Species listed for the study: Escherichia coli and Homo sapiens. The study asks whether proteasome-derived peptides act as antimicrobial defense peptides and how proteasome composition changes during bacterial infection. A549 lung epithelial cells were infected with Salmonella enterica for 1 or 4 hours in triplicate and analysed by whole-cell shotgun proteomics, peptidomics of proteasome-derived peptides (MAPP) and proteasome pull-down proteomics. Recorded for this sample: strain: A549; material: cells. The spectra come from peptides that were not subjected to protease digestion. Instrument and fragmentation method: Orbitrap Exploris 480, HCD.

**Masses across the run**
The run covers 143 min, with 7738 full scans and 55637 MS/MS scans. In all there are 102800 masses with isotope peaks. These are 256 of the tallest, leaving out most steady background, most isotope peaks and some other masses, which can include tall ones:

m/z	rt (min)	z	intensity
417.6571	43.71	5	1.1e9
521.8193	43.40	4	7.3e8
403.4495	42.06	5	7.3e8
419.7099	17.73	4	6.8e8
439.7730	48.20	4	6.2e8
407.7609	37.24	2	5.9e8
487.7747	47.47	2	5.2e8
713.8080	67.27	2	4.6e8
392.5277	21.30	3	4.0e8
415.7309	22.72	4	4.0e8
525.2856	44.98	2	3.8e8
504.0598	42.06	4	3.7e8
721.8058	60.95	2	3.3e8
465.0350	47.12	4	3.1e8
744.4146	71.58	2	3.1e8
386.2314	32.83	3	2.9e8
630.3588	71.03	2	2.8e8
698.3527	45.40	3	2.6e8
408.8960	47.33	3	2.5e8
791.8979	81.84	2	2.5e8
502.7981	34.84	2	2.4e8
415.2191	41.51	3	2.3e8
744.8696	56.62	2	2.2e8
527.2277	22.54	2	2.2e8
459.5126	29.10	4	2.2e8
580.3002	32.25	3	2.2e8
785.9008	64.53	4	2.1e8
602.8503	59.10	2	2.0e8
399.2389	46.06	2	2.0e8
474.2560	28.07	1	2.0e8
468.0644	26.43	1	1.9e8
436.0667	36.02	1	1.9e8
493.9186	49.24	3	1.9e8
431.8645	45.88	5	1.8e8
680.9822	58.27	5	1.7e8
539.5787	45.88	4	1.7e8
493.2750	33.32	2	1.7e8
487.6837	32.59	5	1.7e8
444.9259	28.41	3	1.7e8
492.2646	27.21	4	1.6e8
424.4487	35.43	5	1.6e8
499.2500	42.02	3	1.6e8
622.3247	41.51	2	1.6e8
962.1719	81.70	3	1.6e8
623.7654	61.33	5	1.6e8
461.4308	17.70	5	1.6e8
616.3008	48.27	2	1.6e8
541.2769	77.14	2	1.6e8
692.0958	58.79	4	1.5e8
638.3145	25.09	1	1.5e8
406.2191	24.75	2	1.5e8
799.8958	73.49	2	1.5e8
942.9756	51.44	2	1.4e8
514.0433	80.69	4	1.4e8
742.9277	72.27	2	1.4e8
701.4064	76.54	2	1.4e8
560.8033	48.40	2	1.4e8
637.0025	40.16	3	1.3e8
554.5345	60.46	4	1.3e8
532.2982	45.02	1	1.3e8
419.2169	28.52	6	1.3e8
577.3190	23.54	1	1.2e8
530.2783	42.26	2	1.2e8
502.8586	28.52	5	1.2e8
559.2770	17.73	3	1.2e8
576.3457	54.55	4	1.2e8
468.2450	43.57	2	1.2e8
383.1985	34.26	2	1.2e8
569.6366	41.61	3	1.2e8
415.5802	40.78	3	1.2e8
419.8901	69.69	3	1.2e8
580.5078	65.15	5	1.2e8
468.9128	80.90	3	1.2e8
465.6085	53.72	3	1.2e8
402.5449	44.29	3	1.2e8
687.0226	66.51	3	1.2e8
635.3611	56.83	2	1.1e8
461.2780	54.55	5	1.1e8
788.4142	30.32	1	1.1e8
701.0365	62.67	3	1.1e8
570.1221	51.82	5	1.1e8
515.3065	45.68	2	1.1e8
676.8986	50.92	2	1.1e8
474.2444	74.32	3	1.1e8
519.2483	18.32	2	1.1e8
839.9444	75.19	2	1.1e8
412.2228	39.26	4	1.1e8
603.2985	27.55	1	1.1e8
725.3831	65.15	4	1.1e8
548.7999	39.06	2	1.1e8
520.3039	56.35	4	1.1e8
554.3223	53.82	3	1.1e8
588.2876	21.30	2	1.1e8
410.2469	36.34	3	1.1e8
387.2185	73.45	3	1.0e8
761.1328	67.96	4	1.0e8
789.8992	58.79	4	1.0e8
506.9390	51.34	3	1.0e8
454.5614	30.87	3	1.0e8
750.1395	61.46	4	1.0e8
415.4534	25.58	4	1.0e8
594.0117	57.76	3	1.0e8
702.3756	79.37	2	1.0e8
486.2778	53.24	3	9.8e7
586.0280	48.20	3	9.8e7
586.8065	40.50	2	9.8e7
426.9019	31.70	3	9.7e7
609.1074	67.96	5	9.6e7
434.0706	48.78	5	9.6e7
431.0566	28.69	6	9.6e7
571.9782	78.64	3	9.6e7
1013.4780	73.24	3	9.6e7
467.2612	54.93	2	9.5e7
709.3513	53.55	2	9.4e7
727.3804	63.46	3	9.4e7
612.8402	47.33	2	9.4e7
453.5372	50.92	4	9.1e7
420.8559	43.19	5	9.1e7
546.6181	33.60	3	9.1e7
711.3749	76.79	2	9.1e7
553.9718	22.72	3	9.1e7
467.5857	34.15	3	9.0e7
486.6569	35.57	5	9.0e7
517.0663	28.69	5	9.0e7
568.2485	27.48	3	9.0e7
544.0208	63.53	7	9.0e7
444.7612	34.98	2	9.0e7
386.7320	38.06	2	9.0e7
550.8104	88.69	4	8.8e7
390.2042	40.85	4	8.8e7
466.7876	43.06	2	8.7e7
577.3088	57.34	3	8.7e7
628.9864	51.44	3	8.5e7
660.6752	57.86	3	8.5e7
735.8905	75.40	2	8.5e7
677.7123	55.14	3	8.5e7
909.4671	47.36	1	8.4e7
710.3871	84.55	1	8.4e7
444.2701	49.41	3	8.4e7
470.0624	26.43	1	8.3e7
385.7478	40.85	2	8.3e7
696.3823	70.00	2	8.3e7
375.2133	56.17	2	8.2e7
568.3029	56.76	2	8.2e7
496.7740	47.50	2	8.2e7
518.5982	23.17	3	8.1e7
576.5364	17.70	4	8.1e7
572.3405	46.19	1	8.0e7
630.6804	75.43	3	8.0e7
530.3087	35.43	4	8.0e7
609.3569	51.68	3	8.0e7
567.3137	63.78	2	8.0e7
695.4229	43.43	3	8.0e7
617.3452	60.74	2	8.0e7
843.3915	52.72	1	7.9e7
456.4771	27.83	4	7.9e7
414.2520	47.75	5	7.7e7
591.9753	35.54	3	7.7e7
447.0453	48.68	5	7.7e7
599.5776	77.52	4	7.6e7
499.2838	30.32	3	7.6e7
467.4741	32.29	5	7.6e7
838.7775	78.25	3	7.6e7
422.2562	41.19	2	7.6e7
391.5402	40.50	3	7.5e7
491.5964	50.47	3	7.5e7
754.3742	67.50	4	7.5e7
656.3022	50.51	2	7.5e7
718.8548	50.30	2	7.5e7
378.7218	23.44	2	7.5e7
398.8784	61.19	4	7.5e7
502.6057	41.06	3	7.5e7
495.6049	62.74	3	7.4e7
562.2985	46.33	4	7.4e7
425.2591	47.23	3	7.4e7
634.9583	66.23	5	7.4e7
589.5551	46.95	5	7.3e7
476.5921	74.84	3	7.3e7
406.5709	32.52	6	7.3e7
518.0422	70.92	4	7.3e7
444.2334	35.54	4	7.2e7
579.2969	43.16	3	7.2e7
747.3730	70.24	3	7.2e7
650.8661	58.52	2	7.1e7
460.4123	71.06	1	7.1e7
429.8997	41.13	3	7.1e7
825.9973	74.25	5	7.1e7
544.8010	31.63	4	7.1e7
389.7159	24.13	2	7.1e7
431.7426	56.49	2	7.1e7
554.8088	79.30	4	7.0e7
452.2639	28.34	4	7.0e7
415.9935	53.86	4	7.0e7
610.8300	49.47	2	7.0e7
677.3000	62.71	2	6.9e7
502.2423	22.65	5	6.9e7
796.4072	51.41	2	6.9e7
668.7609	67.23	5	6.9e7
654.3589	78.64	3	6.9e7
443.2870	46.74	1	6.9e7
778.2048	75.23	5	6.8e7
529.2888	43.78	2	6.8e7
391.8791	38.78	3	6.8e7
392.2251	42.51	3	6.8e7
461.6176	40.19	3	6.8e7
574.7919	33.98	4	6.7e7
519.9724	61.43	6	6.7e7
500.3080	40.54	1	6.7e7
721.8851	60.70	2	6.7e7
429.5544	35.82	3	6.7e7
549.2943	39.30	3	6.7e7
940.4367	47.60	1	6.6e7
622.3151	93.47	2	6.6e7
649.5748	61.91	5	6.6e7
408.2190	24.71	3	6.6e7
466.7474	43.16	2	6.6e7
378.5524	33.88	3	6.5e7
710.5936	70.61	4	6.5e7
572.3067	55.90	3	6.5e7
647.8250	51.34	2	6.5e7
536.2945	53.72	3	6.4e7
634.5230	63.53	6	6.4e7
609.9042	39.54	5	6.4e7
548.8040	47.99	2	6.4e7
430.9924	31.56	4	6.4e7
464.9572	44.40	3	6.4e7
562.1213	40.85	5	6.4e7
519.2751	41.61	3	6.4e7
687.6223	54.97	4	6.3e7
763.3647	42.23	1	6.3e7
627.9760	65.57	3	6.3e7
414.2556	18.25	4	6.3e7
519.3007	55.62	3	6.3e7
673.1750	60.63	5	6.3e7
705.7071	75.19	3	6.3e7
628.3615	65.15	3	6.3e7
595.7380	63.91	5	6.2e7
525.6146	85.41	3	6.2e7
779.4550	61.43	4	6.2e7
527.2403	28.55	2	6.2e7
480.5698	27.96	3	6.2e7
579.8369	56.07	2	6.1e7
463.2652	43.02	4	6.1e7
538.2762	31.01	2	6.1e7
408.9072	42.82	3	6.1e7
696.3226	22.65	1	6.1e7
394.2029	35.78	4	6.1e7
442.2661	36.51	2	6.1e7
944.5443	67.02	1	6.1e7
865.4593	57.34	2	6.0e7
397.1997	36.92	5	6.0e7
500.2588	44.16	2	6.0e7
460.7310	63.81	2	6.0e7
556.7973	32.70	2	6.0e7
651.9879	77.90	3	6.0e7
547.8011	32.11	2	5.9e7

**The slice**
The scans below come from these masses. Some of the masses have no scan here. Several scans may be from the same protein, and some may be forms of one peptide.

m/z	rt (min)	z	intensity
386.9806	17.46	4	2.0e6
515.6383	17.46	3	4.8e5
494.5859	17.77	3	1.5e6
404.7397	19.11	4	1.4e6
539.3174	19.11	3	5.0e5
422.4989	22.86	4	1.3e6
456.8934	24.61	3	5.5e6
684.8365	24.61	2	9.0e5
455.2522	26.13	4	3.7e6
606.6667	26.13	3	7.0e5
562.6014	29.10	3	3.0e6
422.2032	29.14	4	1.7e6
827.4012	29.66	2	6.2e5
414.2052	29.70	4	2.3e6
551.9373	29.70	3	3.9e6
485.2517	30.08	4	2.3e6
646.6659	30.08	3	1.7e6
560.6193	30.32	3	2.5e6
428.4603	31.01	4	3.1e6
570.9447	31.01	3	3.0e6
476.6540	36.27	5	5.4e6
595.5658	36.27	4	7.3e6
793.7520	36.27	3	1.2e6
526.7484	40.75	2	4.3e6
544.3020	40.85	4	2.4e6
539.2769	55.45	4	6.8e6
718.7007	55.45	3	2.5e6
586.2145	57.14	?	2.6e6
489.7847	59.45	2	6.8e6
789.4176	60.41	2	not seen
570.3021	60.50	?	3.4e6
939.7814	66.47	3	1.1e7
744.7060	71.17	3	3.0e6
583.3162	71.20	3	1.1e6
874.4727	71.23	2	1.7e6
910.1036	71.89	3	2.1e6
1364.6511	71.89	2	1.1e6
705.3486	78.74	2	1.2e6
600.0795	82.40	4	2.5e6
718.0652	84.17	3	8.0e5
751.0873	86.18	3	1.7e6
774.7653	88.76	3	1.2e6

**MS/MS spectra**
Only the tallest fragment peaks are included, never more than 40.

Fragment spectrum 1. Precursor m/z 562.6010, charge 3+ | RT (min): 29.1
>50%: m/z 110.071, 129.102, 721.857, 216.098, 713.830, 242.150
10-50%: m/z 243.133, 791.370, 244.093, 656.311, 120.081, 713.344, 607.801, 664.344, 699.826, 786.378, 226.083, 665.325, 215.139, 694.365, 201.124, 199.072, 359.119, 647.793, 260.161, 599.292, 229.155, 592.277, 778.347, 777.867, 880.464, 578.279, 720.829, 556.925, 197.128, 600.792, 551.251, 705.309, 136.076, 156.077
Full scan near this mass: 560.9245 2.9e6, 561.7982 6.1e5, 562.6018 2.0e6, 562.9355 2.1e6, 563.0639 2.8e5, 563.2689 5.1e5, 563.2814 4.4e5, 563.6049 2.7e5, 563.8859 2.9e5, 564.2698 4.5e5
Fragment matches: y2 +QL = 260.161 | y10++ = 607.801 | y11++ +I = 664.344 | y12++ +D = 721.857 | y13++ +E = 786.378 | b2 +NE = 244.093 | b3 +D = 359.119 | b12++ = 713.830 | y2-H2O = 242.150 | y2-NH3 = 243.133 | y10-NH3++ = 599.292 | y12-NH3++ = 713.344 | b2-H2O = 226.083 | b12-NH3++ = 705.309 | a2 = 216.098 | precursor-NH3+++ = 556.925 | imm H = 110.071
Rank 1: NEDIAKRTCEEHQL
Assignment confidence: 90%

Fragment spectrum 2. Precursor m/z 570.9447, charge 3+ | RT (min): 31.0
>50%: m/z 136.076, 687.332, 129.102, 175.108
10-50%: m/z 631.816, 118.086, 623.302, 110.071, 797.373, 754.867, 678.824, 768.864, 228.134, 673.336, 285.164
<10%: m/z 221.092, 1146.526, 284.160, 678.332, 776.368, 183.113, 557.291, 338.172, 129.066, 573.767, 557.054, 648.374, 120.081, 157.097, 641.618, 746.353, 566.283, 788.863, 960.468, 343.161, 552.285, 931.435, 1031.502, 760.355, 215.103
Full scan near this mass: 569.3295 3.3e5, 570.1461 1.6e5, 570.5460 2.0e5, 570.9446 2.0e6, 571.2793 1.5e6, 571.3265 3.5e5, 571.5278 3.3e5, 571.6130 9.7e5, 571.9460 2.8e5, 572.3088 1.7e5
Fragment matches: y1 +V = 118.086 | y2 +G = 175.108 | y3 +Y = 338.172 | b2 +GA = 129.066 | b3 +V = 228.134 | b4 +D = 343.161 | b9 = 931.435 | b11++ +SL = 566.283 | b13++ +GG = 623.302 | b14++ +Q = 687.332 | b15++ +Y = 768.864 | b16++ +G = 797.373 | y2-H2O = 157.097 | b8-H2O = 776.368 | b14-H2O++ = 678.332 | b14-NH3++ = 678.824 | b15-NH3++ = 760.355 | b16-NH3++ = 788.863 | internal-VD = 215.103 | internal-YG = 221.092 | imm H = 110.071 | imm Y = 136.076
Rank 1: GAVDADKHHSLGGQYGV
Assignment confidence: 99%

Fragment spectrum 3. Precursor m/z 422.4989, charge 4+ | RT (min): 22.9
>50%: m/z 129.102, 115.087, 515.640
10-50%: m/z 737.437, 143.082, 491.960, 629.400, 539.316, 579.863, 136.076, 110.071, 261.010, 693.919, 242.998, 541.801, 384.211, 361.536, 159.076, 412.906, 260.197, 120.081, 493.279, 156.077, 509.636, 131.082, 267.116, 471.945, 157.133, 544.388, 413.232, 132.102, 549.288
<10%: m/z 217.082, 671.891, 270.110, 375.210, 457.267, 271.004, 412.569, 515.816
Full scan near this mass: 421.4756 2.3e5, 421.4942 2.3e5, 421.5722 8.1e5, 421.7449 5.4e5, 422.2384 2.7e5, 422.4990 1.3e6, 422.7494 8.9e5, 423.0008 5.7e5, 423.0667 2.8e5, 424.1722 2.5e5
Fragment matches: y1 +L = 132.102 | y2 +K = 260.197 | y9++ = 515.816 | y10++ +K = 579.863 | y11++ +V = 629.400 | y12++ +E = 693.919 | y13++ +S = 737.437 | y13+++ = 491.960 | y14+++ +A = 515.640 | y15+++ +A = 539.316 | b2 +AA = 143.082 | a2 = 115.087 | internal-AS-CO = 131.082 | internal-AS = 159.076 | internal-SE = 217.082
Rank 1: AAASEVKEQTKGKVKL
Assignment confidence: 99%

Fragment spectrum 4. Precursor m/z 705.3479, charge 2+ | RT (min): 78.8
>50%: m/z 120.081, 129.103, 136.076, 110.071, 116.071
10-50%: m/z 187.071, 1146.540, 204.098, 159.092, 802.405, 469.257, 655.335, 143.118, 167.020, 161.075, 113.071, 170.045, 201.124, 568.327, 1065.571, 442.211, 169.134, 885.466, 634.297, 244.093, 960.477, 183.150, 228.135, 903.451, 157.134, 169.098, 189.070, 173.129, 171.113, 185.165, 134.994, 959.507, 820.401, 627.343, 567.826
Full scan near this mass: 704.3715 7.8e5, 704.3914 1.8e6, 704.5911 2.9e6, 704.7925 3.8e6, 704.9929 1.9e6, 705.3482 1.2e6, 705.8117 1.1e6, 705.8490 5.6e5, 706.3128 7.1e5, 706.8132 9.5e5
Fragment matches: y2 +NA = 204.098 | b2 +GI = 171.113 | b3 +G = 228.135 | b9 = 820.401 | y2-NH3 = 187.071 | b7-H2O = 634.297 | a2 = 143.118 | internal-PAMAA = 442.211 | imm F = 120.081 | imm Y = 136.076
Rank 1: GIGGFGYPAMAAINA
Assignment confidence: 80%
Competing matches: none of these 20%

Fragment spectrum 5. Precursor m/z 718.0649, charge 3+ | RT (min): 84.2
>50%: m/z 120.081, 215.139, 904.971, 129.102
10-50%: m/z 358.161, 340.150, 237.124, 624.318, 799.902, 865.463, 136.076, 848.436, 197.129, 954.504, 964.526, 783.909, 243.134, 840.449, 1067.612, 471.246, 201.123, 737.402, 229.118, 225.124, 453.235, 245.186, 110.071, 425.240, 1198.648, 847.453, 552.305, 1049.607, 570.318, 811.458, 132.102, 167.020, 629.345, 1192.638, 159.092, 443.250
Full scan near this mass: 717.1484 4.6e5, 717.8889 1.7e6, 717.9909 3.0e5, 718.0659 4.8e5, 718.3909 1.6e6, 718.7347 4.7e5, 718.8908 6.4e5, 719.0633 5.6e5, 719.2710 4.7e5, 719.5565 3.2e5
Fragment matches: y1 +L = 132.102 | y2 +L = 245.186 | b15++ = 783.909 | b16++ +L = 840.449 | b17++ +E = 904.971 | b18++ +V = 954.504 | internal-ILDT = 443.250 | imm H = 110.071 | imm Y = 136.076
Rank 1: LPHILDTGAAGRNSYLEVLL
Assignment confidence: 90%
Likely co-fragmented peptide: EIDLVQIKQMFA [z=2] - y2 = 237.124 | b2 = 243.134 | b3 = 358.161 | b4 = 471.246 | b5 = 570.318 | y5 = 624.318 | y6 = 737.402 | b7 = 811.458 | y7 = 865.463 | y8 = 964.526 | b9 = 1067.612 | y10 = 1192.638 | b10 = 1198.648

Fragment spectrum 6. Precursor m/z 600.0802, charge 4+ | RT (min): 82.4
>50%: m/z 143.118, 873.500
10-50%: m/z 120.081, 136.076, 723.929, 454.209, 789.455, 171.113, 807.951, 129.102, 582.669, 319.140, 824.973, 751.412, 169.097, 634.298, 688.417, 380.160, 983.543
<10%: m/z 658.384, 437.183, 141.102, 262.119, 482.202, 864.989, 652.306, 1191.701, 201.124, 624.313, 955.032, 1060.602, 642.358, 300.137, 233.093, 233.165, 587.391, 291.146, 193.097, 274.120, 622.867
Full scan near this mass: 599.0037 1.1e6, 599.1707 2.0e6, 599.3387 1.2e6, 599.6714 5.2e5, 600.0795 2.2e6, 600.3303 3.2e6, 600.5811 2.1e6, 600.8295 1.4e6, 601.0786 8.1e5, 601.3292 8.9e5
Fragment matches: y10 = 1191.701 | y12++ +AI = 688.417 | y13++ +A = 723.929 | y14++ +M = 789.455 | y15++ +A = 824.973 | y16++ +P = 873.500 | y16+++ = 582.669 | y17++ +Y = 955.032 | y18++ +G = 983.543 | b2 +GI = 171.113 | b7 = 652.306 | y16-NH3++ = 864.989 | b7-H2O = 634.298 | a2 = 143.118 | a7 = 624.313 | internal-PA-CO = 141.102 | internal-PA = 169.097 | internal-GGF = 262.119 | internal-AMA = 274.120 | internal-PAM = 300.137 | internal-GGFG = 319.140 | imm F = 120.081 | imm Y = 136.076
Rank 1: GIGGFGYPAMAAINARKMKFALL
Assignment confidence: 90%

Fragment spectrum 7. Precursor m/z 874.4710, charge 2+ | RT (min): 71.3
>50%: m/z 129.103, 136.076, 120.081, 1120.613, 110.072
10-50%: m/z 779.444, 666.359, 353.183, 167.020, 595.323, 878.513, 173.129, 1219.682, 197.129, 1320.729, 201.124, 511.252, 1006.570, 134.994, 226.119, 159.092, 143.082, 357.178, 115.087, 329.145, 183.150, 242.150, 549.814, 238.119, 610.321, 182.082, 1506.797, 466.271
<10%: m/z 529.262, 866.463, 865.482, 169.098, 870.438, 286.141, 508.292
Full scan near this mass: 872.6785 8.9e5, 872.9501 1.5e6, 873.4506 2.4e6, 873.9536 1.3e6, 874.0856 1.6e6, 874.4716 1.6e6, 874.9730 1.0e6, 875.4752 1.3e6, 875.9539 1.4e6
Fragment matches: y4 = 508.292 | y5 +S = 595.323 | y6 +A = 666.359 | y7 +L = 779.444 | y8 +V = 878.513 | y9 +Q = 1006.570 | y10 +N = 1120.613 | y11 +V = 1219.682 | y12 +T = 1320.729 | y14 +DA = 1506.797 | b2 +AA = 143.082 | b3 +V = 242.150 | b4 +D = 357.178 | b6 +AT = 529.262 | b9 +VNQ = 870.438 | b6-H2O = 511.252 | b7-H2O = 610.321 | a2 = 115.087 | internal-TV-CO = 173.129 | internal-TV = 201.124 | internal-AVD = 286.141 | imm Y = 136.076
Rank 1: AAVDATVNQVLASRYGI
Assignment confidence: 99%

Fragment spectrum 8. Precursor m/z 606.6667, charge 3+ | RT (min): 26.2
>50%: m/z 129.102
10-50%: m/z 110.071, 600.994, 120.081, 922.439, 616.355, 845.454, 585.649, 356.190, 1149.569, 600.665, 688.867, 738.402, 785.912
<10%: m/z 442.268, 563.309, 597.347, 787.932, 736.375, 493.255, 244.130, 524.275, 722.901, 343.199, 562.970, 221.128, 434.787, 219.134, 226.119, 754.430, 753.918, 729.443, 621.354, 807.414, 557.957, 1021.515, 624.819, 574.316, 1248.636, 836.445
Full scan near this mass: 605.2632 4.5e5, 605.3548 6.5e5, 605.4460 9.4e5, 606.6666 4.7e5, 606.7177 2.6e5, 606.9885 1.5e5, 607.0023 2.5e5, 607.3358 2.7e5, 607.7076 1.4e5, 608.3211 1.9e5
Fragment matches: y2 +SL = 219.134 | y3 +H = 356.190 | y4 +H = 493.255 | y5 +K = 621.354 | y6 +D = 736.375 | y7 +A = 807.414 | y8 +D = 922.439 | y9 +V = 1021.515 | y11 +GA = 1149.569 | y12 +V = 1248.636 | y12++ = 624.819 | y13++ +K = 688.867 | y14++ +V = 738.402 | y15++ +V = 787.932 | y16++ +D = 845.454 | b2 +KD = 244.130 | b3 +V = 343.199 | b4 +V = 442.268 | y16-H2O++ = 836.445 | b2-H2O = 226.119 | b14-H2O++ = 722.901 | precursor-H2O+++ = 600.665 | precursor-NH3+++ = 600.994 | imm H = 110.071
Rank 1: KDVVKVGAVDADKHHSL
Assignment confidence: 99%

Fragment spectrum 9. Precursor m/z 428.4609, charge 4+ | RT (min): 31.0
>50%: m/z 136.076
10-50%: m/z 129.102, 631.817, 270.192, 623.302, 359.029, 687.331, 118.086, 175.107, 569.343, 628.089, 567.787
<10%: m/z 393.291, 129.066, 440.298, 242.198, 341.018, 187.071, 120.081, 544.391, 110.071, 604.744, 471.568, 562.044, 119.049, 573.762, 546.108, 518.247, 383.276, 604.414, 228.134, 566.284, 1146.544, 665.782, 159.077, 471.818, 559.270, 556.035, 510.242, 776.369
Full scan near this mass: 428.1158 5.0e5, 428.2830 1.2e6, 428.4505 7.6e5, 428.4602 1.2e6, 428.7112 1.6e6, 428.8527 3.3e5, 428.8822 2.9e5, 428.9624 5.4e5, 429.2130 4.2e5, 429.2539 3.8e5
The same neutral mass as scan 2, in a different charge state and at about the same time. The peaks in common include scan 2's b2, b3, b11++, b13++, b14++, y1 and y2.
Fragment matches: y1 +V = 118.086 | y2 +G = 175.107 | b2 +GA = 129.066 | b3 +V = 228.134 | b11++ = 566.284 | b13++ +GG = 623.302 | b14++ +Q = 687.331 | b8-H2O = 776.369 | internal-DA-CO = 159.077 | internal-DA = 187.071 | internal-DKHH = 518.247 | imm H = 110.071 | imm Y = 136.076
Rank 1: GAVDADKHHSLGGQYGV
Assignment confidence: 90%

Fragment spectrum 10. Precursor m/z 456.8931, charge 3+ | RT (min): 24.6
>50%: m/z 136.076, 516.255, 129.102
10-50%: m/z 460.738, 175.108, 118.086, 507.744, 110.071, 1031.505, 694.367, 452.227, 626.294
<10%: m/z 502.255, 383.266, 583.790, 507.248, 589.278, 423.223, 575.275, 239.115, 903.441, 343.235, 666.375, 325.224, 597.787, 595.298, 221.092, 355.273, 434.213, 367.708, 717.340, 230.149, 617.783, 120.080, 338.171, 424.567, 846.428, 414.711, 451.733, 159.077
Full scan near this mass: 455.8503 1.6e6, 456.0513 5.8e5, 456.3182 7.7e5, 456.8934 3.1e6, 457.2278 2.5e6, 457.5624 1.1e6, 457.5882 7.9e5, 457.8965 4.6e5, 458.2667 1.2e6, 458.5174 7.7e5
Relative to scan 2, this peptide measures about 342.15 Da lighter. Recurring here: scan 2's y1, y2 and y3. Shifted by that mass, divided by the ion's charge: scan 2's b9 to 589.278 (b5 here), b14++ to 516.255 (b10++ here), b15++ to 597.787 (b11++ here), b16++ to 626.294 (b12++ here).
Fragment matches: y1 +V = 118.086 | y2 +G = 175.108 | y3 +Y = 338.171 | b4 = 452.227 | b5 +H = 589.278 | b8 +SLG = 846.428 | b9 +G = 903.441 | b10 +Q = 1031.505 | b10++ = 516.255 | b11++ +Y = 597.787 | b12++ +G = 626.294 | b4-H2O = 434.213 | b8-H2O++ = 414.711 | b10-H2O++ = 507.248 | b10-NH3++ = 507.744 | b12-NH3++ = 617.783 | a2 = 159.077 | internal-YG = 221.092 | imm H = 110.071 | imm Y = 136.076
Rank 1: ADKHHSLGGQYGV
Assignment confidence: 99%

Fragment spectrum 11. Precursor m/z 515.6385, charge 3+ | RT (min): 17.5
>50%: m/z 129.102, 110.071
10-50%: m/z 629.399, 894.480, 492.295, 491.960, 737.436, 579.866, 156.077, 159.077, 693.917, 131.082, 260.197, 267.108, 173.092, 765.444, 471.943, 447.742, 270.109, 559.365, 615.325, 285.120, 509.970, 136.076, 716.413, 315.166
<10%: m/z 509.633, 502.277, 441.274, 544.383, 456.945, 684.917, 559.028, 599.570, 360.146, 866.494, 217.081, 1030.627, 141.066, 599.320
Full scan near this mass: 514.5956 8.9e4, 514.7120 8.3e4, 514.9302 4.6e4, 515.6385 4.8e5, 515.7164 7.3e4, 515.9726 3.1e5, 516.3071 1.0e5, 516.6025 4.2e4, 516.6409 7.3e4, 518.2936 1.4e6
Compared with scan 3, the neutral mass is about 142.07 Da lighter. Recurring here: scan 3's y2, y10++, y11++, y12++, y13++ and y13+++.
Fragment matches: y2 +KL = 260.197 | y5 +GKV = 544.383 | y9 = 1030.627 | y10++ +K = 579.866 | y11++ +V = 629.399 | y12++ +E = 693.917 | y13++ +S = 737.436 | y13+++ = 491.960 | b2 +AS = 159.077 | y12-H2O++ = 684.917 | b2-H2O = 141.066 | b3-H2O = 270.109 | a2 = 131.082 | precursor-H2O+++ = 509.633 | y13+++ iso1 = 492.295 | precursor-H2O+++ iso1 = 509.970
Rank 1: ASEVKEQTKGKVKL
Assignment confidence: 99%

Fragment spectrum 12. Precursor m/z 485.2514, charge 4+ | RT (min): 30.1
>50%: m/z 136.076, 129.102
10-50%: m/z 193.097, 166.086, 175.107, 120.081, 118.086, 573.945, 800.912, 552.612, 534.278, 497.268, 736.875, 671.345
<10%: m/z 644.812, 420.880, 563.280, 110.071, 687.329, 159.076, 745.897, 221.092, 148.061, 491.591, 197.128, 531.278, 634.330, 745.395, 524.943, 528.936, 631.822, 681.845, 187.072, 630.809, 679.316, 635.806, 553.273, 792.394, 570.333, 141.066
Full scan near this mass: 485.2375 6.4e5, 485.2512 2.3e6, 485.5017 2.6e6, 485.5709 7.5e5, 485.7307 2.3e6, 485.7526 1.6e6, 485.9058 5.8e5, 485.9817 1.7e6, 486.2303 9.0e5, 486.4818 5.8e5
Relative to scan 9, this peptide measures about 227.16 Da heavier. Recurring here: scan 9's y1 and y2. Shifted by that mass, divided by the ion's charge: scan 9's b14++ to 800.912 (b16++ here).
Fragment matches: y1 +V = 118.086 | y2 +G = 175.107 | b15+++ = 491.591 | b16++ +Q = 800.912 | b16+++ = 534.278 | b13-NH3++ = 671.345 | b16-NH3++ = 792.394 | imm H = 110.071 | imm Y = 136.076
Rank 1: KVGAVDADKHHSLGGQYGV
Assignment confidence: 90%

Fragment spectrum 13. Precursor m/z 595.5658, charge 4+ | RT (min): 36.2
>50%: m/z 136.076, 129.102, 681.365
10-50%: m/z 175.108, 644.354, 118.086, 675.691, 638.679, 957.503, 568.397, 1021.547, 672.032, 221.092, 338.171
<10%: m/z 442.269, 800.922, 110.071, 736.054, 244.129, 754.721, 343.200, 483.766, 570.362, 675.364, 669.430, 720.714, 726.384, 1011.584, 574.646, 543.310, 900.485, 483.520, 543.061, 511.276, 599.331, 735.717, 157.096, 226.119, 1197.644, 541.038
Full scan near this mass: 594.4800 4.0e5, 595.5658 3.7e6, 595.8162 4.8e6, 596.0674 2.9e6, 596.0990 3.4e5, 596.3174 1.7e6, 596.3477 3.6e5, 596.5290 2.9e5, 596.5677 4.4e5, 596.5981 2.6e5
Relative to scan 12, the neutral mass is about 441.26 Da heavier. Shared peaks include that scan's y1 and y2. Shifted by that mass, divided by the ion's charge: that scan's b15+++ to 638.679 (b19+++ here), b16++ to 1021.547 (b20++ here), b16+++ to 681.365 (b20+++ here).
Fragment matches: y1 +V = 118.086 | y2 +G = 175.108 | y3 +Y = 338.171 | b2 +KD = 244.129 | b3 +V = 343.200 | b4 +V = 442.269 | b5 +K = 570.362 | b6 +V = 669.430 | b10 = 1011.584 | b12 +AD = 1197.644 | b12++ = 599.331 | b17++ = 900.485 | b19++ +GG = 957.503 | b19+++ = 638.679 | b20++ +Q = 1021.547 | b20+++ = 681.365 | b21+++ +Y = 735.717 | b22+++ +G = 754.721 | y2-H2O = 157.096 | b2-H2O = 226.119 | internal-YG = 221.092 | imm H = 110.071 | imm Y = 136.076 | b21+++ iso1 = 736.054
Rank 1: KDVVKVGAVDADKHHSLGGQYGV
Assignment confidence: 99%

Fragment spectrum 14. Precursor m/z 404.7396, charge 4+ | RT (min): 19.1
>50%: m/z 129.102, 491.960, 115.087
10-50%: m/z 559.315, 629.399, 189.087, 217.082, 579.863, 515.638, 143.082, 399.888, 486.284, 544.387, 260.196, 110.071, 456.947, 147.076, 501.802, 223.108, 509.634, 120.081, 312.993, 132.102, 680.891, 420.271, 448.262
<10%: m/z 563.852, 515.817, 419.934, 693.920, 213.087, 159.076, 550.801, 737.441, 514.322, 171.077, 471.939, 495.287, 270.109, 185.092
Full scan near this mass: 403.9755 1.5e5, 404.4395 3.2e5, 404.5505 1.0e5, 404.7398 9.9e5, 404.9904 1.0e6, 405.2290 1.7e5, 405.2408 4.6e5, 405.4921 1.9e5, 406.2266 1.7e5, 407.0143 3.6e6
Against scan 11, this peptide measures about 71.04 Da heavier. Shared peaks include that scan's y2, y5, y10++, y11++, y12++, y13++ and y13+++.
Fragment matches: y1 +L = 132.102 | y2 +K = 260.196 | y5 +GKV = 544.387 | y9++ = 515.817 | y10++ +K = 579.863 | y11++ +V = 629.399 | y11+++ = 419.934 | y12++ +E = 693.920 | y13++ +S = 737.441 | y13+++ = 491.960 | y14+++ +A = 515.638 | b2 +AA = 143.082 | a2 = 115.087 | internal-AS = 159.076 | internal-SE-CO = 189.087 | internal-SE = 217.082 | y11+++ iso1 = 420.271
Rank 1: AASEVKEQTKGKVKL
Assignment confidence: 99%

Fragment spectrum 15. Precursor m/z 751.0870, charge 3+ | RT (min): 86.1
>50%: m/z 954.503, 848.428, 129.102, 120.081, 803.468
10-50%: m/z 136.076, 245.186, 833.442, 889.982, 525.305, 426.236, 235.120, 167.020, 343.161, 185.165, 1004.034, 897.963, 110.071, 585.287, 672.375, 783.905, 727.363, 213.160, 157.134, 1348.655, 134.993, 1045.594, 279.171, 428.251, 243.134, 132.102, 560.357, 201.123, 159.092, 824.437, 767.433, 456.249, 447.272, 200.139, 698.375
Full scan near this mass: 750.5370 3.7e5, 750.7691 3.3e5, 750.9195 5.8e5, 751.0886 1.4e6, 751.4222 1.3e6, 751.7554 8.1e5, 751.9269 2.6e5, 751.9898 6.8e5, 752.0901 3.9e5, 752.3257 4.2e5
Compared with scan 5, the neutral mass is about 99.07 Da heavier. The peaks in common include that scan's y1 and y2. Shifted by that mass, divided by the ion's charge: that scan's b15++ to 833.442 (b16++ here), b16++ to 889.982 (b17++ here), b17++ to 954.503 (b18++ here), b18++ to 1004.034 (b19++ here).
Fragment matches: y1 +L = 132.102 | y2 +L = 245.186 | b2 +VL = 213.160 | b4 +PH = 447.272 | b5 +I = 560.357 | b16++ = 833.442 | b17++ +L = 889.982 | b18++ +E = 954.503 | b19++ +V = 1004.034 | b16-H2O++ = 824.437 | a2 = 185.165 | imm H = 110.071 | imm Y = 136.076
Rank 1: VLPHILDTGAAGRNSYLEVLL
Assignment confidence: 90%

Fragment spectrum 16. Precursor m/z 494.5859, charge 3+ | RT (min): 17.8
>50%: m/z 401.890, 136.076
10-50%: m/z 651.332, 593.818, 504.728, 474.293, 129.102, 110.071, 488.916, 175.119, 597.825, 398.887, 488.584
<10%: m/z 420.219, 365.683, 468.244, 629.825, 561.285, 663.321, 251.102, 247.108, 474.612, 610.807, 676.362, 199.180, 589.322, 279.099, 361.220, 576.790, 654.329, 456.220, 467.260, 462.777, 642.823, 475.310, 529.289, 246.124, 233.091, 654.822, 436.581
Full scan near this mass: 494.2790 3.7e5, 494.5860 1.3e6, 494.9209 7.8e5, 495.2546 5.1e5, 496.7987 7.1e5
Fragment matches: y1 +R = 175.119 | y3 +VS = 361.220 | y6 +SDI = 676.362 | y8++ +TR = 467.260 | y11+++ +GGR = 401.890 | b2 +YD = 279.099 | b9++ = 504.728 | b11++ +IV = 610.807 | b12++ +S = 654.329 | y11-NH3++ = 593.818 | y12-NH3++ = 651.332 | a2 = 251.102 | precursor-H2O+++ = 488.584 | precursor-NH3+++ = 488.916 | imm Y = 136.076
Rank 1: YDGGRTRSDIVSR
Assignment confidence: 99%

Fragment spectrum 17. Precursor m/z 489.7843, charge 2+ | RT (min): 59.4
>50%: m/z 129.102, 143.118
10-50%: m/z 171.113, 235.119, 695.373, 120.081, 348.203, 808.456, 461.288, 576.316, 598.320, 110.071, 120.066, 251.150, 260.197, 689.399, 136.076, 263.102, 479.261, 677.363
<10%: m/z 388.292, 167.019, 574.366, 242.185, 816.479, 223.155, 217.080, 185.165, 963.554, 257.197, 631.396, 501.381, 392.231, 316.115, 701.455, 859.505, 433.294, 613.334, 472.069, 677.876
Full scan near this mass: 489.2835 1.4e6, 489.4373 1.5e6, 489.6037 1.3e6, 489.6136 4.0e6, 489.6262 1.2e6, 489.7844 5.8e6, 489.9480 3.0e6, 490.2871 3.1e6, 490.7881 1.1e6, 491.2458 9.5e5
Fragment matches: y1 +T = 120.066 | y5 = 598.320 | y6 +P = 695.373 | y7 +L = 808.456 | b2 +AV = 171.113 | b6 = 631.396 | b8 +LD = 859.505 | y2-H2O = 217.080 | y6-H2O = 677.363 | a2 = 143.118 | internal-LPH = 348.203 | internal-LPHI = 461.288 | internal-HILD = 479.261 | internal-PHILD = 576.316 | imm H = 110.071
Rank 1: AVLPHILDT
Assignment confidence: 99%

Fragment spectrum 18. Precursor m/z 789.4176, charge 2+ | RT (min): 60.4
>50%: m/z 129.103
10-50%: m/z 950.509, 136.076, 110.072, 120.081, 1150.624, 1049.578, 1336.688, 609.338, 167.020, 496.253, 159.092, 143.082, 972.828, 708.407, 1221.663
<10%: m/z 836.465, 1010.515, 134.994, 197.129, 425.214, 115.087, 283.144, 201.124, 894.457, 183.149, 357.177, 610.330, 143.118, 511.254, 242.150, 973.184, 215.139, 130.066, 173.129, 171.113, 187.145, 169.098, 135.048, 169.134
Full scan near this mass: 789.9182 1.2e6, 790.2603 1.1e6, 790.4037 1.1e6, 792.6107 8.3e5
Against scan 7, the neutral mass is about 170.11 Da lighter. The peaks in common include that scan's b2, b3 and b4. Shifted by that mass: that scan's y5 to 425.214 (y3 here), y6 to 496.253 (y4 here), y7 to 609.338 (y5 here), y8 to 708.407 (y6 here), y9 to 836.465 (y7 here).
Fragment matches: y3 +SRY = 425.214 | y4 +A = 496.253 | y5 +L = 609.338 | y6 +V = 708.407 | y7 +Q = 836.465 | y8 +N = 950.509 | y9 +V = 1049.578 | y10 +T = 1150.624 | y11 +A = 1221.663 | y12 +D = 1336.688 | b2 +AA = 143.082 | b3 +V = 242.150 | b4 +D = 357.177 | b6-H2O = 511.254 | a2 = 115.087 | internal-AV-CO = 143.118 | internal-AV = 171.113 | internal-TV-CO = 173.129 | internal-TV = 201.124 | imm Y = 136.076
Rank 1: AAVDATVNQVLASRY
Assignment confidence: 99%

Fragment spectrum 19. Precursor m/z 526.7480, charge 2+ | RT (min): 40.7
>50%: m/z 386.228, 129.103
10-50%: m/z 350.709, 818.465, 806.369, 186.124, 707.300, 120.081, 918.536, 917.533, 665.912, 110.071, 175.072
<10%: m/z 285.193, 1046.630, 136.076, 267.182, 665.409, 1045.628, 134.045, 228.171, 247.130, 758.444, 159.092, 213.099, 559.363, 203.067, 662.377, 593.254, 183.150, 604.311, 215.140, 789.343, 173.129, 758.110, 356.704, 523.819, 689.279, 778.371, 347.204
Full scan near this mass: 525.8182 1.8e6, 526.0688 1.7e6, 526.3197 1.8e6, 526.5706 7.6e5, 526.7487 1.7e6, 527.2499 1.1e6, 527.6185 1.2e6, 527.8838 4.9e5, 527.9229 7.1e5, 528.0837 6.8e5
Fragment matches: y1 +D = 134.045 | y2 +L = 247.130 | b2 +DS = 203.067 | b5 +FDK = 593.254 | b6 +N = 707.300 | b7 +V = 806.369 | b7-NH3 = 789.343 | a2 = 175.072 | a7 = 778.371 | imm F = 120.081
Rank 1: DSFDKNVLD
Assignment confidence: 99%

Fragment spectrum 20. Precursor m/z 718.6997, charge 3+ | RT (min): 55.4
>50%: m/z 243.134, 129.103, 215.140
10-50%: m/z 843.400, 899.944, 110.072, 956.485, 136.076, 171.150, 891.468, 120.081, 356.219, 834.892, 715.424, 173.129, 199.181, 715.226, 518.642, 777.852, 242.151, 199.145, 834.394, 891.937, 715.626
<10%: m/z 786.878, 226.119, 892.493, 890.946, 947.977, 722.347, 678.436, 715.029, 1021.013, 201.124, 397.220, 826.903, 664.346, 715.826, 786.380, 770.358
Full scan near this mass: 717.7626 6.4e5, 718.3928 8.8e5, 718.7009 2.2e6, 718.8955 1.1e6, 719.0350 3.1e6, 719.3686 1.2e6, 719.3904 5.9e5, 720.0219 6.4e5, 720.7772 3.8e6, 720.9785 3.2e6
Against scan 1, the neutral mass is about 468.30 Da heavier. Shared peaks include scan 1's y11++ and y13++. Shifted by that mass, divided by the ion's charge: scan 1's b12++ to 947.977 (b16++ here).
Fragment matches: y3 +HQL = 397.220 | y11++ = 664.346 | y13++ +ED = 786.380 | y14++ +N = 843.400 | y15++ +I = 899.944 | y16++ +I = 956.485 | y17++ +E = 1021.013 | b2 +LE = 243.134 | b3 +I = 356.219 | b16++ = 947.977 | y2-H2O = 242.151 | y14-H2O++ = 834.394 | y14-NH3++ = 834.892 | y15-H2O++ = 890.946 | a2 = 215.140 | imm H = 110.072 | y13++ iso1 = 786.878
Rank 1: LEIINEDIAKRTCEEHQL
Assignment confidence: 90%

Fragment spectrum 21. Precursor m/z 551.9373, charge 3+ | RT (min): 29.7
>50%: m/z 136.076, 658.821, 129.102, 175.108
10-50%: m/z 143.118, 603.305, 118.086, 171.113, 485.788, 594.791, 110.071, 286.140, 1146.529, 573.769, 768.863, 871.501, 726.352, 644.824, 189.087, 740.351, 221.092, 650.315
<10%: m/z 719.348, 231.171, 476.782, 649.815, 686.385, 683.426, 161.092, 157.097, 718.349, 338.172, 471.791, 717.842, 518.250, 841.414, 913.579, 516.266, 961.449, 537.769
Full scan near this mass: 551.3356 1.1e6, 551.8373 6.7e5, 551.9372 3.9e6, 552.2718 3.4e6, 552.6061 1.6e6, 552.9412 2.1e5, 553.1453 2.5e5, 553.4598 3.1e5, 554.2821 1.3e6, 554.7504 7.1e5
Against scan 2, the neutral mass is about 57.02 Da lighter. Recurring here: that scan's y1, y2 and y3. Moved by the same mass, divided by the ion's charge: scan 2's b3 to 171.113 (b2 here), b4 to 286.140 (b3 here), b11++ to 537.769 (b10++ here), b13++ to 594.791 (b12++ here), b14++ to 658.821 (b13++ here).
Fragment matches: y1 +V = 118.086 | y2 +G = 175.108 | y3 +Y = 338.172 | b2 +AV = 171.113 | b3 +D = 286.140 | b9 = 961.449 | b10++ +L = 537.769 | b12++ +GG = 594.791 | b13++ +Q = 658.821 | b14++ +Y = 740.351 | b15++ +G = 768.863 | y2-H2O = 157.097 | b7-H2O = 719.348 | b13-H2O++ = 649.815 | a2 = 143.118 | internal-YG = 221.092 | internal-DKHH = 518.250 | imm H = 110.071 | imm Y = 136.076 | b13-H2O++ iso1 = 650.315
Rank 1: AVDADKHHSLGGQYGV
Assignment confidence: 99%

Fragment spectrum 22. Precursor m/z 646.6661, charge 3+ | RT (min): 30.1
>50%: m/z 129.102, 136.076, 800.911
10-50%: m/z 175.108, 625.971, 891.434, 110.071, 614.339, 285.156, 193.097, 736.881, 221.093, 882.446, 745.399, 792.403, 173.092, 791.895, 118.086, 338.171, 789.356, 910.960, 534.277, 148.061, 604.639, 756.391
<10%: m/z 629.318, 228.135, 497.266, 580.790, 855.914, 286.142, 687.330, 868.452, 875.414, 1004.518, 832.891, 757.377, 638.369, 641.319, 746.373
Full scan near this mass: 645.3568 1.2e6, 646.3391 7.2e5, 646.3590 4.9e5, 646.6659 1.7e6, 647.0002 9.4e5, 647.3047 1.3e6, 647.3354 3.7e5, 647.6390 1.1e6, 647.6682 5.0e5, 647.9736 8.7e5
Same neutral mass as scan 12, in a different charge state and at about the same time. Recurring here: that scan's b16++, y1 and y2.
Fragment matches: y1 +V = 118.086 | y2 +G = 175.108 | y3 +Y = 338.171 | y15++ = 791.895 | y17++ +GA = 855.914 | b8 = 756.391 | b15++ = 736.881 | b16++ +Q = 800.911 | b17++ +Y = 882.446 | b18++ +G = 910.960 | b10-NH3 = 1004.518 | b16-NH3++ = 792.403 | internal-YG-CO = 193.097 | internal-YG = 221.093 | internal-VGA = 228.135 | internal-AVD = 286.142 | imm H = 110.071 | imm Y = 136.076
Rank 1: KVGAVDADKHHSLGGQYGV
Assignment confidence: 90%

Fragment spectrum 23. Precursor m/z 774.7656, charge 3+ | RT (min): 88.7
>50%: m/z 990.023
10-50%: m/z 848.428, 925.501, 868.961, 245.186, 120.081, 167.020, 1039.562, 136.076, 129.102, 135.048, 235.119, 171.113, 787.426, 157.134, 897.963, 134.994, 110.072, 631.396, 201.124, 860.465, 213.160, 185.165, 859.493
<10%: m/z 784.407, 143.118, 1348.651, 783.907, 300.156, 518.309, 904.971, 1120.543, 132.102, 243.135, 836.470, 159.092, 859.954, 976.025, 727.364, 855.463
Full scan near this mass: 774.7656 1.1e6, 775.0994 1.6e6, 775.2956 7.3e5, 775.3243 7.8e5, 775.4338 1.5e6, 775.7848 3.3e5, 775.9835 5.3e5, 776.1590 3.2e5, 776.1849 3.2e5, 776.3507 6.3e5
Compared with scan 15, this peptide measures about 71.04 Da heavier. Recurring here: that scan's y1 and y2. Shifted by that mass, divided by the ion's charge: that scan's b4 to 518.309 (b5 here), b5 to 631.396 (b6 here), b16++ to 868.961 (b17++ here), b17++ to 925.501 (b18++ here), b18++ to 990.023 (b19++ here).
Fragment matches: y1 +L = 132.102 | y2 +L = 245.186 | y7 = 836.470 | b2 +AV = 171.113 | b5 +LPH = 518.309 | b6 +I = 631.396 | b16++ = 787.426 | b17++ +Y = 868.961 | b18++ +L = 925.501 | b19++ +E = 990.023 | b20++ +V = 1039.562 | b17-H2O++ = 859.954 | a2 = 143.118 | internal-VL-CO = 185.165 | internal-VL = 213.160 | internal-PH = 235.119 | internal-LE = 243.135 | imm H = 110.072 | imm Y = 136.076
Rank 1: AVLPHILDTGAAGRNSYLEVLL
Assignment confidence: 99%

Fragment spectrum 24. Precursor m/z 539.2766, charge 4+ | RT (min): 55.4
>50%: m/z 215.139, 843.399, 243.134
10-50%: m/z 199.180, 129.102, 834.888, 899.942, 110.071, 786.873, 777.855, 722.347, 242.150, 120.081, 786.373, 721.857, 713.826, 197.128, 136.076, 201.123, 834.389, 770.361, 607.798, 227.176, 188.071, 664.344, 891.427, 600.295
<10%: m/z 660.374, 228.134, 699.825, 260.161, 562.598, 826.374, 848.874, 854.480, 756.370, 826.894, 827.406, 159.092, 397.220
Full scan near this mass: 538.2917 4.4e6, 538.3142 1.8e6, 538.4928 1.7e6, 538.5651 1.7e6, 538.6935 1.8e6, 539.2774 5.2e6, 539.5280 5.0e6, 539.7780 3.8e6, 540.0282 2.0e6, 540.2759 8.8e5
Same neutral mass as scan 20, at another charge and at about the same time. Shared peaks include scan 20's b2, y3, y11++, y13++, y14++ and y15++.
Fragment matches: y2 +QL = 260.161 | y3 +H = 397.220 | y10++ = 607.798 | y11++ +I = 664.344 | y12++ +D = 721.857 | y13++ +E = 786.373 | y14++ +N = 843.399 | y14+++ = 562.598 | y15++ +I = 899.942 | y15+++ = 600.295 | b2 +LE = 243.134 | b7 = 827.406 | y2-H2O = 242.150 | y13-NH3++ = 777.855 | y14-H2O++ = 834.389 | y14-NH3++ = 834.888 | y15-NH3++ = 891.427 | a2 = 215.139 | internal-II-CO = 199.180 | internal-II = 227.176 | internal-IN = 228.134 | imm H = 110.071 | y13++ iso1 = 786.873
Rank 1: LEIINEDIAKRTCEEHQL
Assignment confidence: 99%

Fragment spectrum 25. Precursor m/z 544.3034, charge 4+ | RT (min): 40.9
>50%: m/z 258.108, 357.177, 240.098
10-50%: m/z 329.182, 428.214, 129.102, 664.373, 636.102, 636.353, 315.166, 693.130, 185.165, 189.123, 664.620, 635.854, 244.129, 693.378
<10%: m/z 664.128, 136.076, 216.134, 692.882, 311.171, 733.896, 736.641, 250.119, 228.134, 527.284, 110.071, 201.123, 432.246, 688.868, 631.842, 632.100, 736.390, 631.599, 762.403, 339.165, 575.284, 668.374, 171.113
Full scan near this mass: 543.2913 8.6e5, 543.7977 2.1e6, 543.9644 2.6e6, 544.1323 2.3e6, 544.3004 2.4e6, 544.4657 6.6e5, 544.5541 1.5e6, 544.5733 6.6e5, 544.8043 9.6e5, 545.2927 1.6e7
Fragment matches: y5++ = 311.171 | y11++ = 575.284 | y13++ +KV = 688.868 | b3 +ATA = 244.129 | y2-H2O = 201.123 | a3 = 216.134 | imm H = 110.071
Rank 1: ATALKDVVKVGAVDADKHHSL
Assignment confidence: 60%
Competing matches: none of these 40%

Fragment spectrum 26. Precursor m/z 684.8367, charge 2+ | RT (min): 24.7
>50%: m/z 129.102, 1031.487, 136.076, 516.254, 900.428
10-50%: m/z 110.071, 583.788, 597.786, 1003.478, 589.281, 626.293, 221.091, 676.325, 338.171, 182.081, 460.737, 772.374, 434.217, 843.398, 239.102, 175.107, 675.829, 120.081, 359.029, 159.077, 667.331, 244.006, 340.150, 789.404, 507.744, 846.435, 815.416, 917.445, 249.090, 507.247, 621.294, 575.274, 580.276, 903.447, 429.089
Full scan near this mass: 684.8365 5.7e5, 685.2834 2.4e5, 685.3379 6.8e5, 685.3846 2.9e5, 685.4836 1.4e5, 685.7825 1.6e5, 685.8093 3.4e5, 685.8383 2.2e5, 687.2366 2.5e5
Same neutral mass as scan 10, in a different charge state and at about the same time. The peaks in common include that scan's b8, b9, b10, b10++, b11++, b12++, y2 and y3.
Fragment matches: y2 +GV = 175.107 | y3 +Y = 338.171 | y6 +GGQ = 580.276 | y9 +HSL = 917.445 | b5 = 589.281 | b6 +S = 676.325 | b7 +L = 789.404 | b8 +G = 846.435 | b9 +G = 903.447 | b10 +Q = 1031.487 | b10++ = 516.254 | b11++ +Y = 597.786 | b12++ +G = 626.293 | y9-NH3 = 900.428 | b4-H2O = 434.217 | b7-NH3 = 772.374 | b10-H2O++ = 507.247 | b10-NH3++ = 507.744 | a2 = 159.077 | precursor-H2O++ = 675.829 | internal-YG = 221.091 | imm H = 110.071 | imm Y = 136.076
Rank 1: ADKHHSLGGQYGV
Assignment confidence: 99%

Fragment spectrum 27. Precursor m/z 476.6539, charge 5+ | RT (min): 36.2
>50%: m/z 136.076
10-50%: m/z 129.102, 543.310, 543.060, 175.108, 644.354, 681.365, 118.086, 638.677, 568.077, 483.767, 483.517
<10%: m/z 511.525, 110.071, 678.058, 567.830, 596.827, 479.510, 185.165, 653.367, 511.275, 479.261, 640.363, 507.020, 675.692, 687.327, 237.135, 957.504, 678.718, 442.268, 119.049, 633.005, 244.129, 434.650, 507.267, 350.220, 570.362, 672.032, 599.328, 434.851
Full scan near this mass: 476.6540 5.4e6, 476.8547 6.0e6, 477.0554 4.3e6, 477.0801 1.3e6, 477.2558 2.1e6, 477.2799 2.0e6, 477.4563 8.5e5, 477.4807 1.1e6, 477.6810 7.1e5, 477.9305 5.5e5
Same neutral mass as scan 13, in a different charge state and at about the same time. Recurring here: scan 13's b2, b4, b5, b12++, b19+++, b20+++, y1 and y2.
Fragment matches: y1 +V = 118.086 | y2 +G = 175.108 | b2 +KD = 244.129 | b4 +VV = 442.268 | b5 +K = 570.362 | b12++ = 599.328 | b19+++ = 638.677 | b20+++ +Q = 681.365 | imm H = 110.071 | imm Y = 136.076
Rank 1: KDVVKVGAVDADKHHSLGGQYGV
Assignment confidence: 90%

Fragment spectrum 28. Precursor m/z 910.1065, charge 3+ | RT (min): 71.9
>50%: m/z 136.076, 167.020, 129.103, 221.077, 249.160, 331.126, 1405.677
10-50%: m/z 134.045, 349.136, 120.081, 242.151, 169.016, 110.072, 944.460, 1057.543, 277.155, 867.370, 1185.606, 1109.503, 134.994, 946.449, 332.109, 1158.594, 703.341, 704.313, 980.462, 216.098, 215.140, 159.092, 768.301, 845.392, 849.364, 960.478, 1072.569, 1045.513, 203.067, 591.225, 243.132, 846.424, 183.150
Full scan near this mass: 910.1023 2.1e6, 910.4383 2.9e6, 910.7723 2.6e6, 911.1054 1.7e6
Fragment matches: y1 +D = 134.045 | y2 +S = 221.077 | y3 +Q = 349.136 | y8 = 960.478 | y12 = 1405.677 | y12++ = 703.341 | b2 +LY = 277.155 | b7 = 768.301 | b8 +V = 867.370 | b9 +I = 980.462 | b10 +E = 1109.503 | y2-H2O = 203.067 | y3-H2O = 331.126 | y3-NH3 = 332.109 | b8-H2O = 849.364 | a2 = 249.160 | internal-LT = 215.140 | internal-QS = 216.098 | internal-IQ = 242.151 | imm F = 120.081 | imm Y = 136.076
Rank 1: LYSSSDDVIELTPSNFNREVIQSD
Assignment confidence: 90%

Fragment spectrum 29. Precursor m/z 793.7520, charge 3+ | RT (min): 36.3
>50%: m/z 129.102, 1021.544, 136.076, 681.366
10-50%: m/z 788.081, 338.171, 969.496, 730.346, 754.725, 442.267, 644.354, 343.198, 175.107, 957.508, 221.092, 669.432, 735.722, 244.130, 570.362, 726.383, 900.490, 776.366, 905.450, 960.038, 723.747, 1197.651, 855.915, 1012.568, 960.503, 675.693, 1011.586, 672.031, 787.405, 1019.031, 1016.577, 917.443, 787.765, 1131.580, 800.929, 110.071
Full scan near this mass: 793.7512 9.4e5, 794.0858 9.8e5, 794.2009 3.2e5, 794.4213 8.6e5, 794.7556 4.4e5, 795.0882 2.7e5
Same neutral mass as scan 13, in a different charge state and at about the same time. The peaks in common include that scan's b6, b10, b12, b17++, b19++, b20++, y2 and y3.
Fragment matches: y2 +GV = 175.107 | y3 +Y = 338.171 | y9 = 917.443 | y17++ = 855.915 | y18++ +V = 905.450 | y19++ +K = 969.496 | y20++ +V = 1019.031 | b2 +KD = 244.130 | b3 +V = 343.198 | b4 +V = 442.267 | b5 +K = 570.362 | b6 +V = 669.432 | b10 = 1011.586 | b12 +AD = 1197.651 | b17++ = 900.490 | b19++ +GG = 957.508 | b20++ +Q = 1021.544 | b22++ +YG = 1131.580 | precursor-NH3+++ = 788.081 | internal-YG = 221.092 | imm H = 110.071 | imm Y = 136.076
Rank 1: KDVVKVGAVDADKHHSLGGQYGV
Assignment confidence: 99%

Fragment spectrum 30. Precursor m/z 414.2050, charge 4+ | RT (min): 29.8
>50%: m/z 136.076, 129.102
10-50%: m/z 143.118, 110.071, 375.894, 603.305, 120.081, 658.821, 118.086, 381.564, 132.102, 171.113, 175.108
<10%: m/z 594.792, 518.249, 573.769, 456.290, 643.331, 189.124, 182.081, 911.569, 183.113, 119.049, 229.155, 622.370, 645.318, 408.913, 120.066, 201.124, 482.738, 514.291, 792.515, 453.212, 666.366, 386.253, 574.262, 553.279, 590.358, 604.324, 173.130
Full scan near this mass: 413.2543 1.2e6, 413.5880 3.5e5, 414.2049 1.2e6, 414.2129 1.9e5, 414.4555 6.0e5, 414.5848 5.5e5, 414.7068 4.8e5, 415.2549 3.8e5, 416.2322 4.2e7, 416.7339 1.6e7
Same neutral mass as scan 21, in a different charge state and at about the same time. Recurring here: scan 21's b2, b12++, b13++, y1 and y2.
Fragment matches: y1 +V = 118.086 | y2 +G = 175.108 | b2 +AV = 171.113 | b12++ = 594.792 | b13++ +Q = 658.821 | a2 = 143.118 | internal-SL-CO = 173.130 | internal-SL-H2O = 183.113 | internal-SL = 201.124 | internal-DKHH = 518.249 | imm H = 110.071 | imm Y = 136.076
Rank 1: AVDADKHHSLGGQYGV
Assignment confidence: 90%

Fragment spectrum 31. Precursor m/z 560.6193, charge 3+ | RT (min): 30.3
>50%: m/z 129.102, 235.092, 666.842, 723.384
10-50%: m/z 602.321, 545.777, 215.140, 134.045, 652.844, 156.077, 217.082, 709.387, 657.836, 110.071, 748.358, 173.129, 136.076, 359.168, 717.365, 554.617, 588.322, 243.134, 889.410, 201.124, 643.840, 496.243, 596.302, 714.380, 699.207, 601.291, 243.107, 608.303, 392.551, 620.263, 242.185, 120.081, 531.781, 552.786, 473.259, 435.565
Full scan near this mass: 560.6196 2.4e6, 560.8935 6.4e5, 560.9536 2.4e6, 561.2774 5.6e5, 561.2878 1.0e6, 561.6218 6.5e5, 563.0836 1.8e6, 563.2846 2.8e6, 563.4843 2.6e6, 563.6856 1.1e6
Fragment matches: y1 +D = 134.045 | y2 +T = 235.092 | b3 +RSD = 359.168 | b6 +SSS = 620.263 | b7 +K = 748.358 | b9++ +KD = 496.243 | b10++ +V = 545.777 | b11++ +I = 602.321 | b12++ +E = 666.842 | b13++ +L = 723.384 | y2-H2O = 217.082 | b12-H2O++ = 657.836 | b13-H2O++ = 714.380 | precursor-H2O+++ = 554.617 | internal-LT = 215.140 | internal-IE = 243.134
Rank 1: RSDSSSKKDVIELTD
Assignment confidence: 99%

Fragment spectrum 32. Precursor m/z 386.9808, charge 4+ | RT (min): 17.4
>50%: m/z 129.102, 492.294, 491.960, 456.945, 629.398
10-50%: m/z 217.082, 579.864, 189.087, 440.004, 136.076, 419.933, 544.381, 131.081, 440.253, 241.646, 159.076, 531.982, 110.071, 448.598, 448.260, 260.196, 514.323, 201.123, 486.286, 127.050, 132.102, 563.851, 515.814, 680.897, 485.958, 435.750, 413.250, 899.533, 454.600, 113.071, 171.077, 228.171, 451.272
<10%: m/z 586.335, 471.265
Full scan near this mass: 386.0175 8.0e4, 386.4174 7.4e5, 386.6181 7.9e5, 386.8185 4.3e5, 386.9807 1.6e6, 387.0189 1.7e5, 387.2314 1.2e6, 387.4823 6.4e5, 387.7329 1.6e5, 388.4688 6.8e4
Same neutral mass as scan 11, at another charge and at about the same time. Shared peaks include that scan's b2, y2, y5, y10++, y11++ and y13+++.
Fragment matches: y1 +L = 132.102 | y2 +K = 260.196 | y5 +GKV = 544.381 | y9++ = 515.814 | y10++ +K = 579.864 | y11++ +V = 629.398 | y11+++ = 419.933 | y13+++ +SE = 491.960 | b2 +AS = 159.076 | a2 = 131.081 | y13+++ iso1 = 492.294
Rank 1: ASEVKEQTKGKVKL
Assignment confidence: 99%

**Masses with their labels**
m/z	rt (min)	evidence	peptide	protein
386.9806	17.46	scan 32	ASEVKEQTKGKVKL	PDIA6
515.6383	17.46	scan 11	ASEVKEQTKGKVKL	PDIA6
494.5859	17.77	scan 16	YDGGRTRSDIVSR	PDIA6
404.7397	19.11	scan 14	AASEVKEQTKGKVKL	PDIA6
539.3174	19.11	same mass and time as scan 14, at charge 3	AASEVKEQTKGKVKL	PDIA6
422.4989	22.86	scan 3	AAASEVKEQTKGKVKL	PDIA6
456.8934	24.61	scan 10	ADKHHSLGGQYGV	PDIA6
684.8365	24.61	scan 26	ADKHHSLGGQYGV	PDIA6
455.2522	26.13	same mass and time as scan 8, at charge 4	KDVVKVGAVDADKHHSL	PDIA6
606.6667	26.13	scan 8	KDVVKVGAVDADKHHSL	PDIA6
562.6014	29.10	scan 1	NEDIAKRTCEEHQL	PDIA6
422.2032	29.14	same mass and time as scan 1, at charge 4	NEDIAKRTCEEHQL	PDIA6
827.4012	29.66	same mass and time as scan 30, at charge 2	AVDADKHHSLGGQYGV	PDIA6
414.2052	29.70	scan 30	AVDADKHHSLGGQYGV	PDIA6
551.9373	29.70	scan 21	AVDADKHHSLGGQYGV	PDIA6
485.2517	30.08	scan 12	KVGAVDADKHHSLGGQYGV	PDIA6
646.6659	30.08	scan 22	KVGAVDADKHHSLGGQYGV	PDIA6
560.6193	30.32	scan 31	RSDSSSKKDVIELTD	PDIA6
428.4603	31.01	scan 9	GAVDADKHHSLGGQYGV	PDIA6
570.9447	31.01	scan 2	GAVDADKHHSLGGQYGV	PDIA6
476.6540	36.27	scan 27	KDVVKVGAVDADKHHSLGGQYGV	PDIA6
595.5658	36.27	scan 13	KDVVKVGAVDADKHHSLGGQYGV	PDIA6
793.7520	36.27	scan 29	KDVVKVGAVDADKHHSLGGQYGV	PDIA6
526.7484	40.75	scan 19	DSFDKNVLD	PDIA6
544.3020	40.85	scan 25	ATALKDVVKVGAVDADKHHSL (uncertain)	PDIA6, if the peptide is right
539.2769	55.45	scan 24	LEIINEDIAKRTCEEHQL	PDIA6
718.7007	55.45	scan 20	LEIINEDIAKRTCEEHQL	PDIA6
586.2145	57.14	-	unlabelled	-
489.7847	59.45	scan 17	AVLPHILDT	PDIA6
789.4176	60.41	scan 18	AAVDATVNQVLASRY	PDIA6
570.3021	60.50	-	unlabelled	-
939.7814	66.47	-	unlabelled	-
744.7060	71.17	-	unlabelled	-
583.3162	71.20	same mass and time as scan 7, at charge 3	AAVDATVNQVLASRYGI	PDIA6
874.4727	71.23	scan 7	AAVDATVNQVLASRYGI	PDIA6
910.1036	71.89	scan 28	LYSSSDDVIELTPSNFNREVIQSD	PDIA6
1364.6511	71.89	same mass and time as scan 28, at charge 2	LYSSSDDVIELTPSNFNREVIQSD	PDIA6
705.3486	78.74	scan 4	GIGGFGYPAMAAINA (uncertain)	PDIA6, if the peptide is right
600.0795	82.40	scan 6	GIGGFGYPAMAAINARKMKFALL	PDIA6
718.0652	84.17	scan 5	LPHILDTGAAGRNSYLEVLL	PDIA6
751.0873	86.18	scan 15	VLPHILDTGAAGRNSYLEVLL	PDIA6
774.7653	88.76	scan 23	AVLPHILDTGAAGRNSYLEVLL	PDIA6

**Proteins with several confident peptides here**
- Scans 1, 2, 3, 5, 6, 7, 8, 9, 10, 11, 12, 13, 14, 15, 16, 17, 18, 19, 20, 21, 22, 23, 24, 26, 27, 28, 29, 30, 31 and 32: 22 peptides of Protein disulfide-isomerase A6 (PDIA6, Q15084). These scans cover residues 20-43, 73-95, 153-176, 202-234, 252-264, 279-296, 300-321 and 350-372 of its 440 residues. Scans 4 and 25 may belong here too.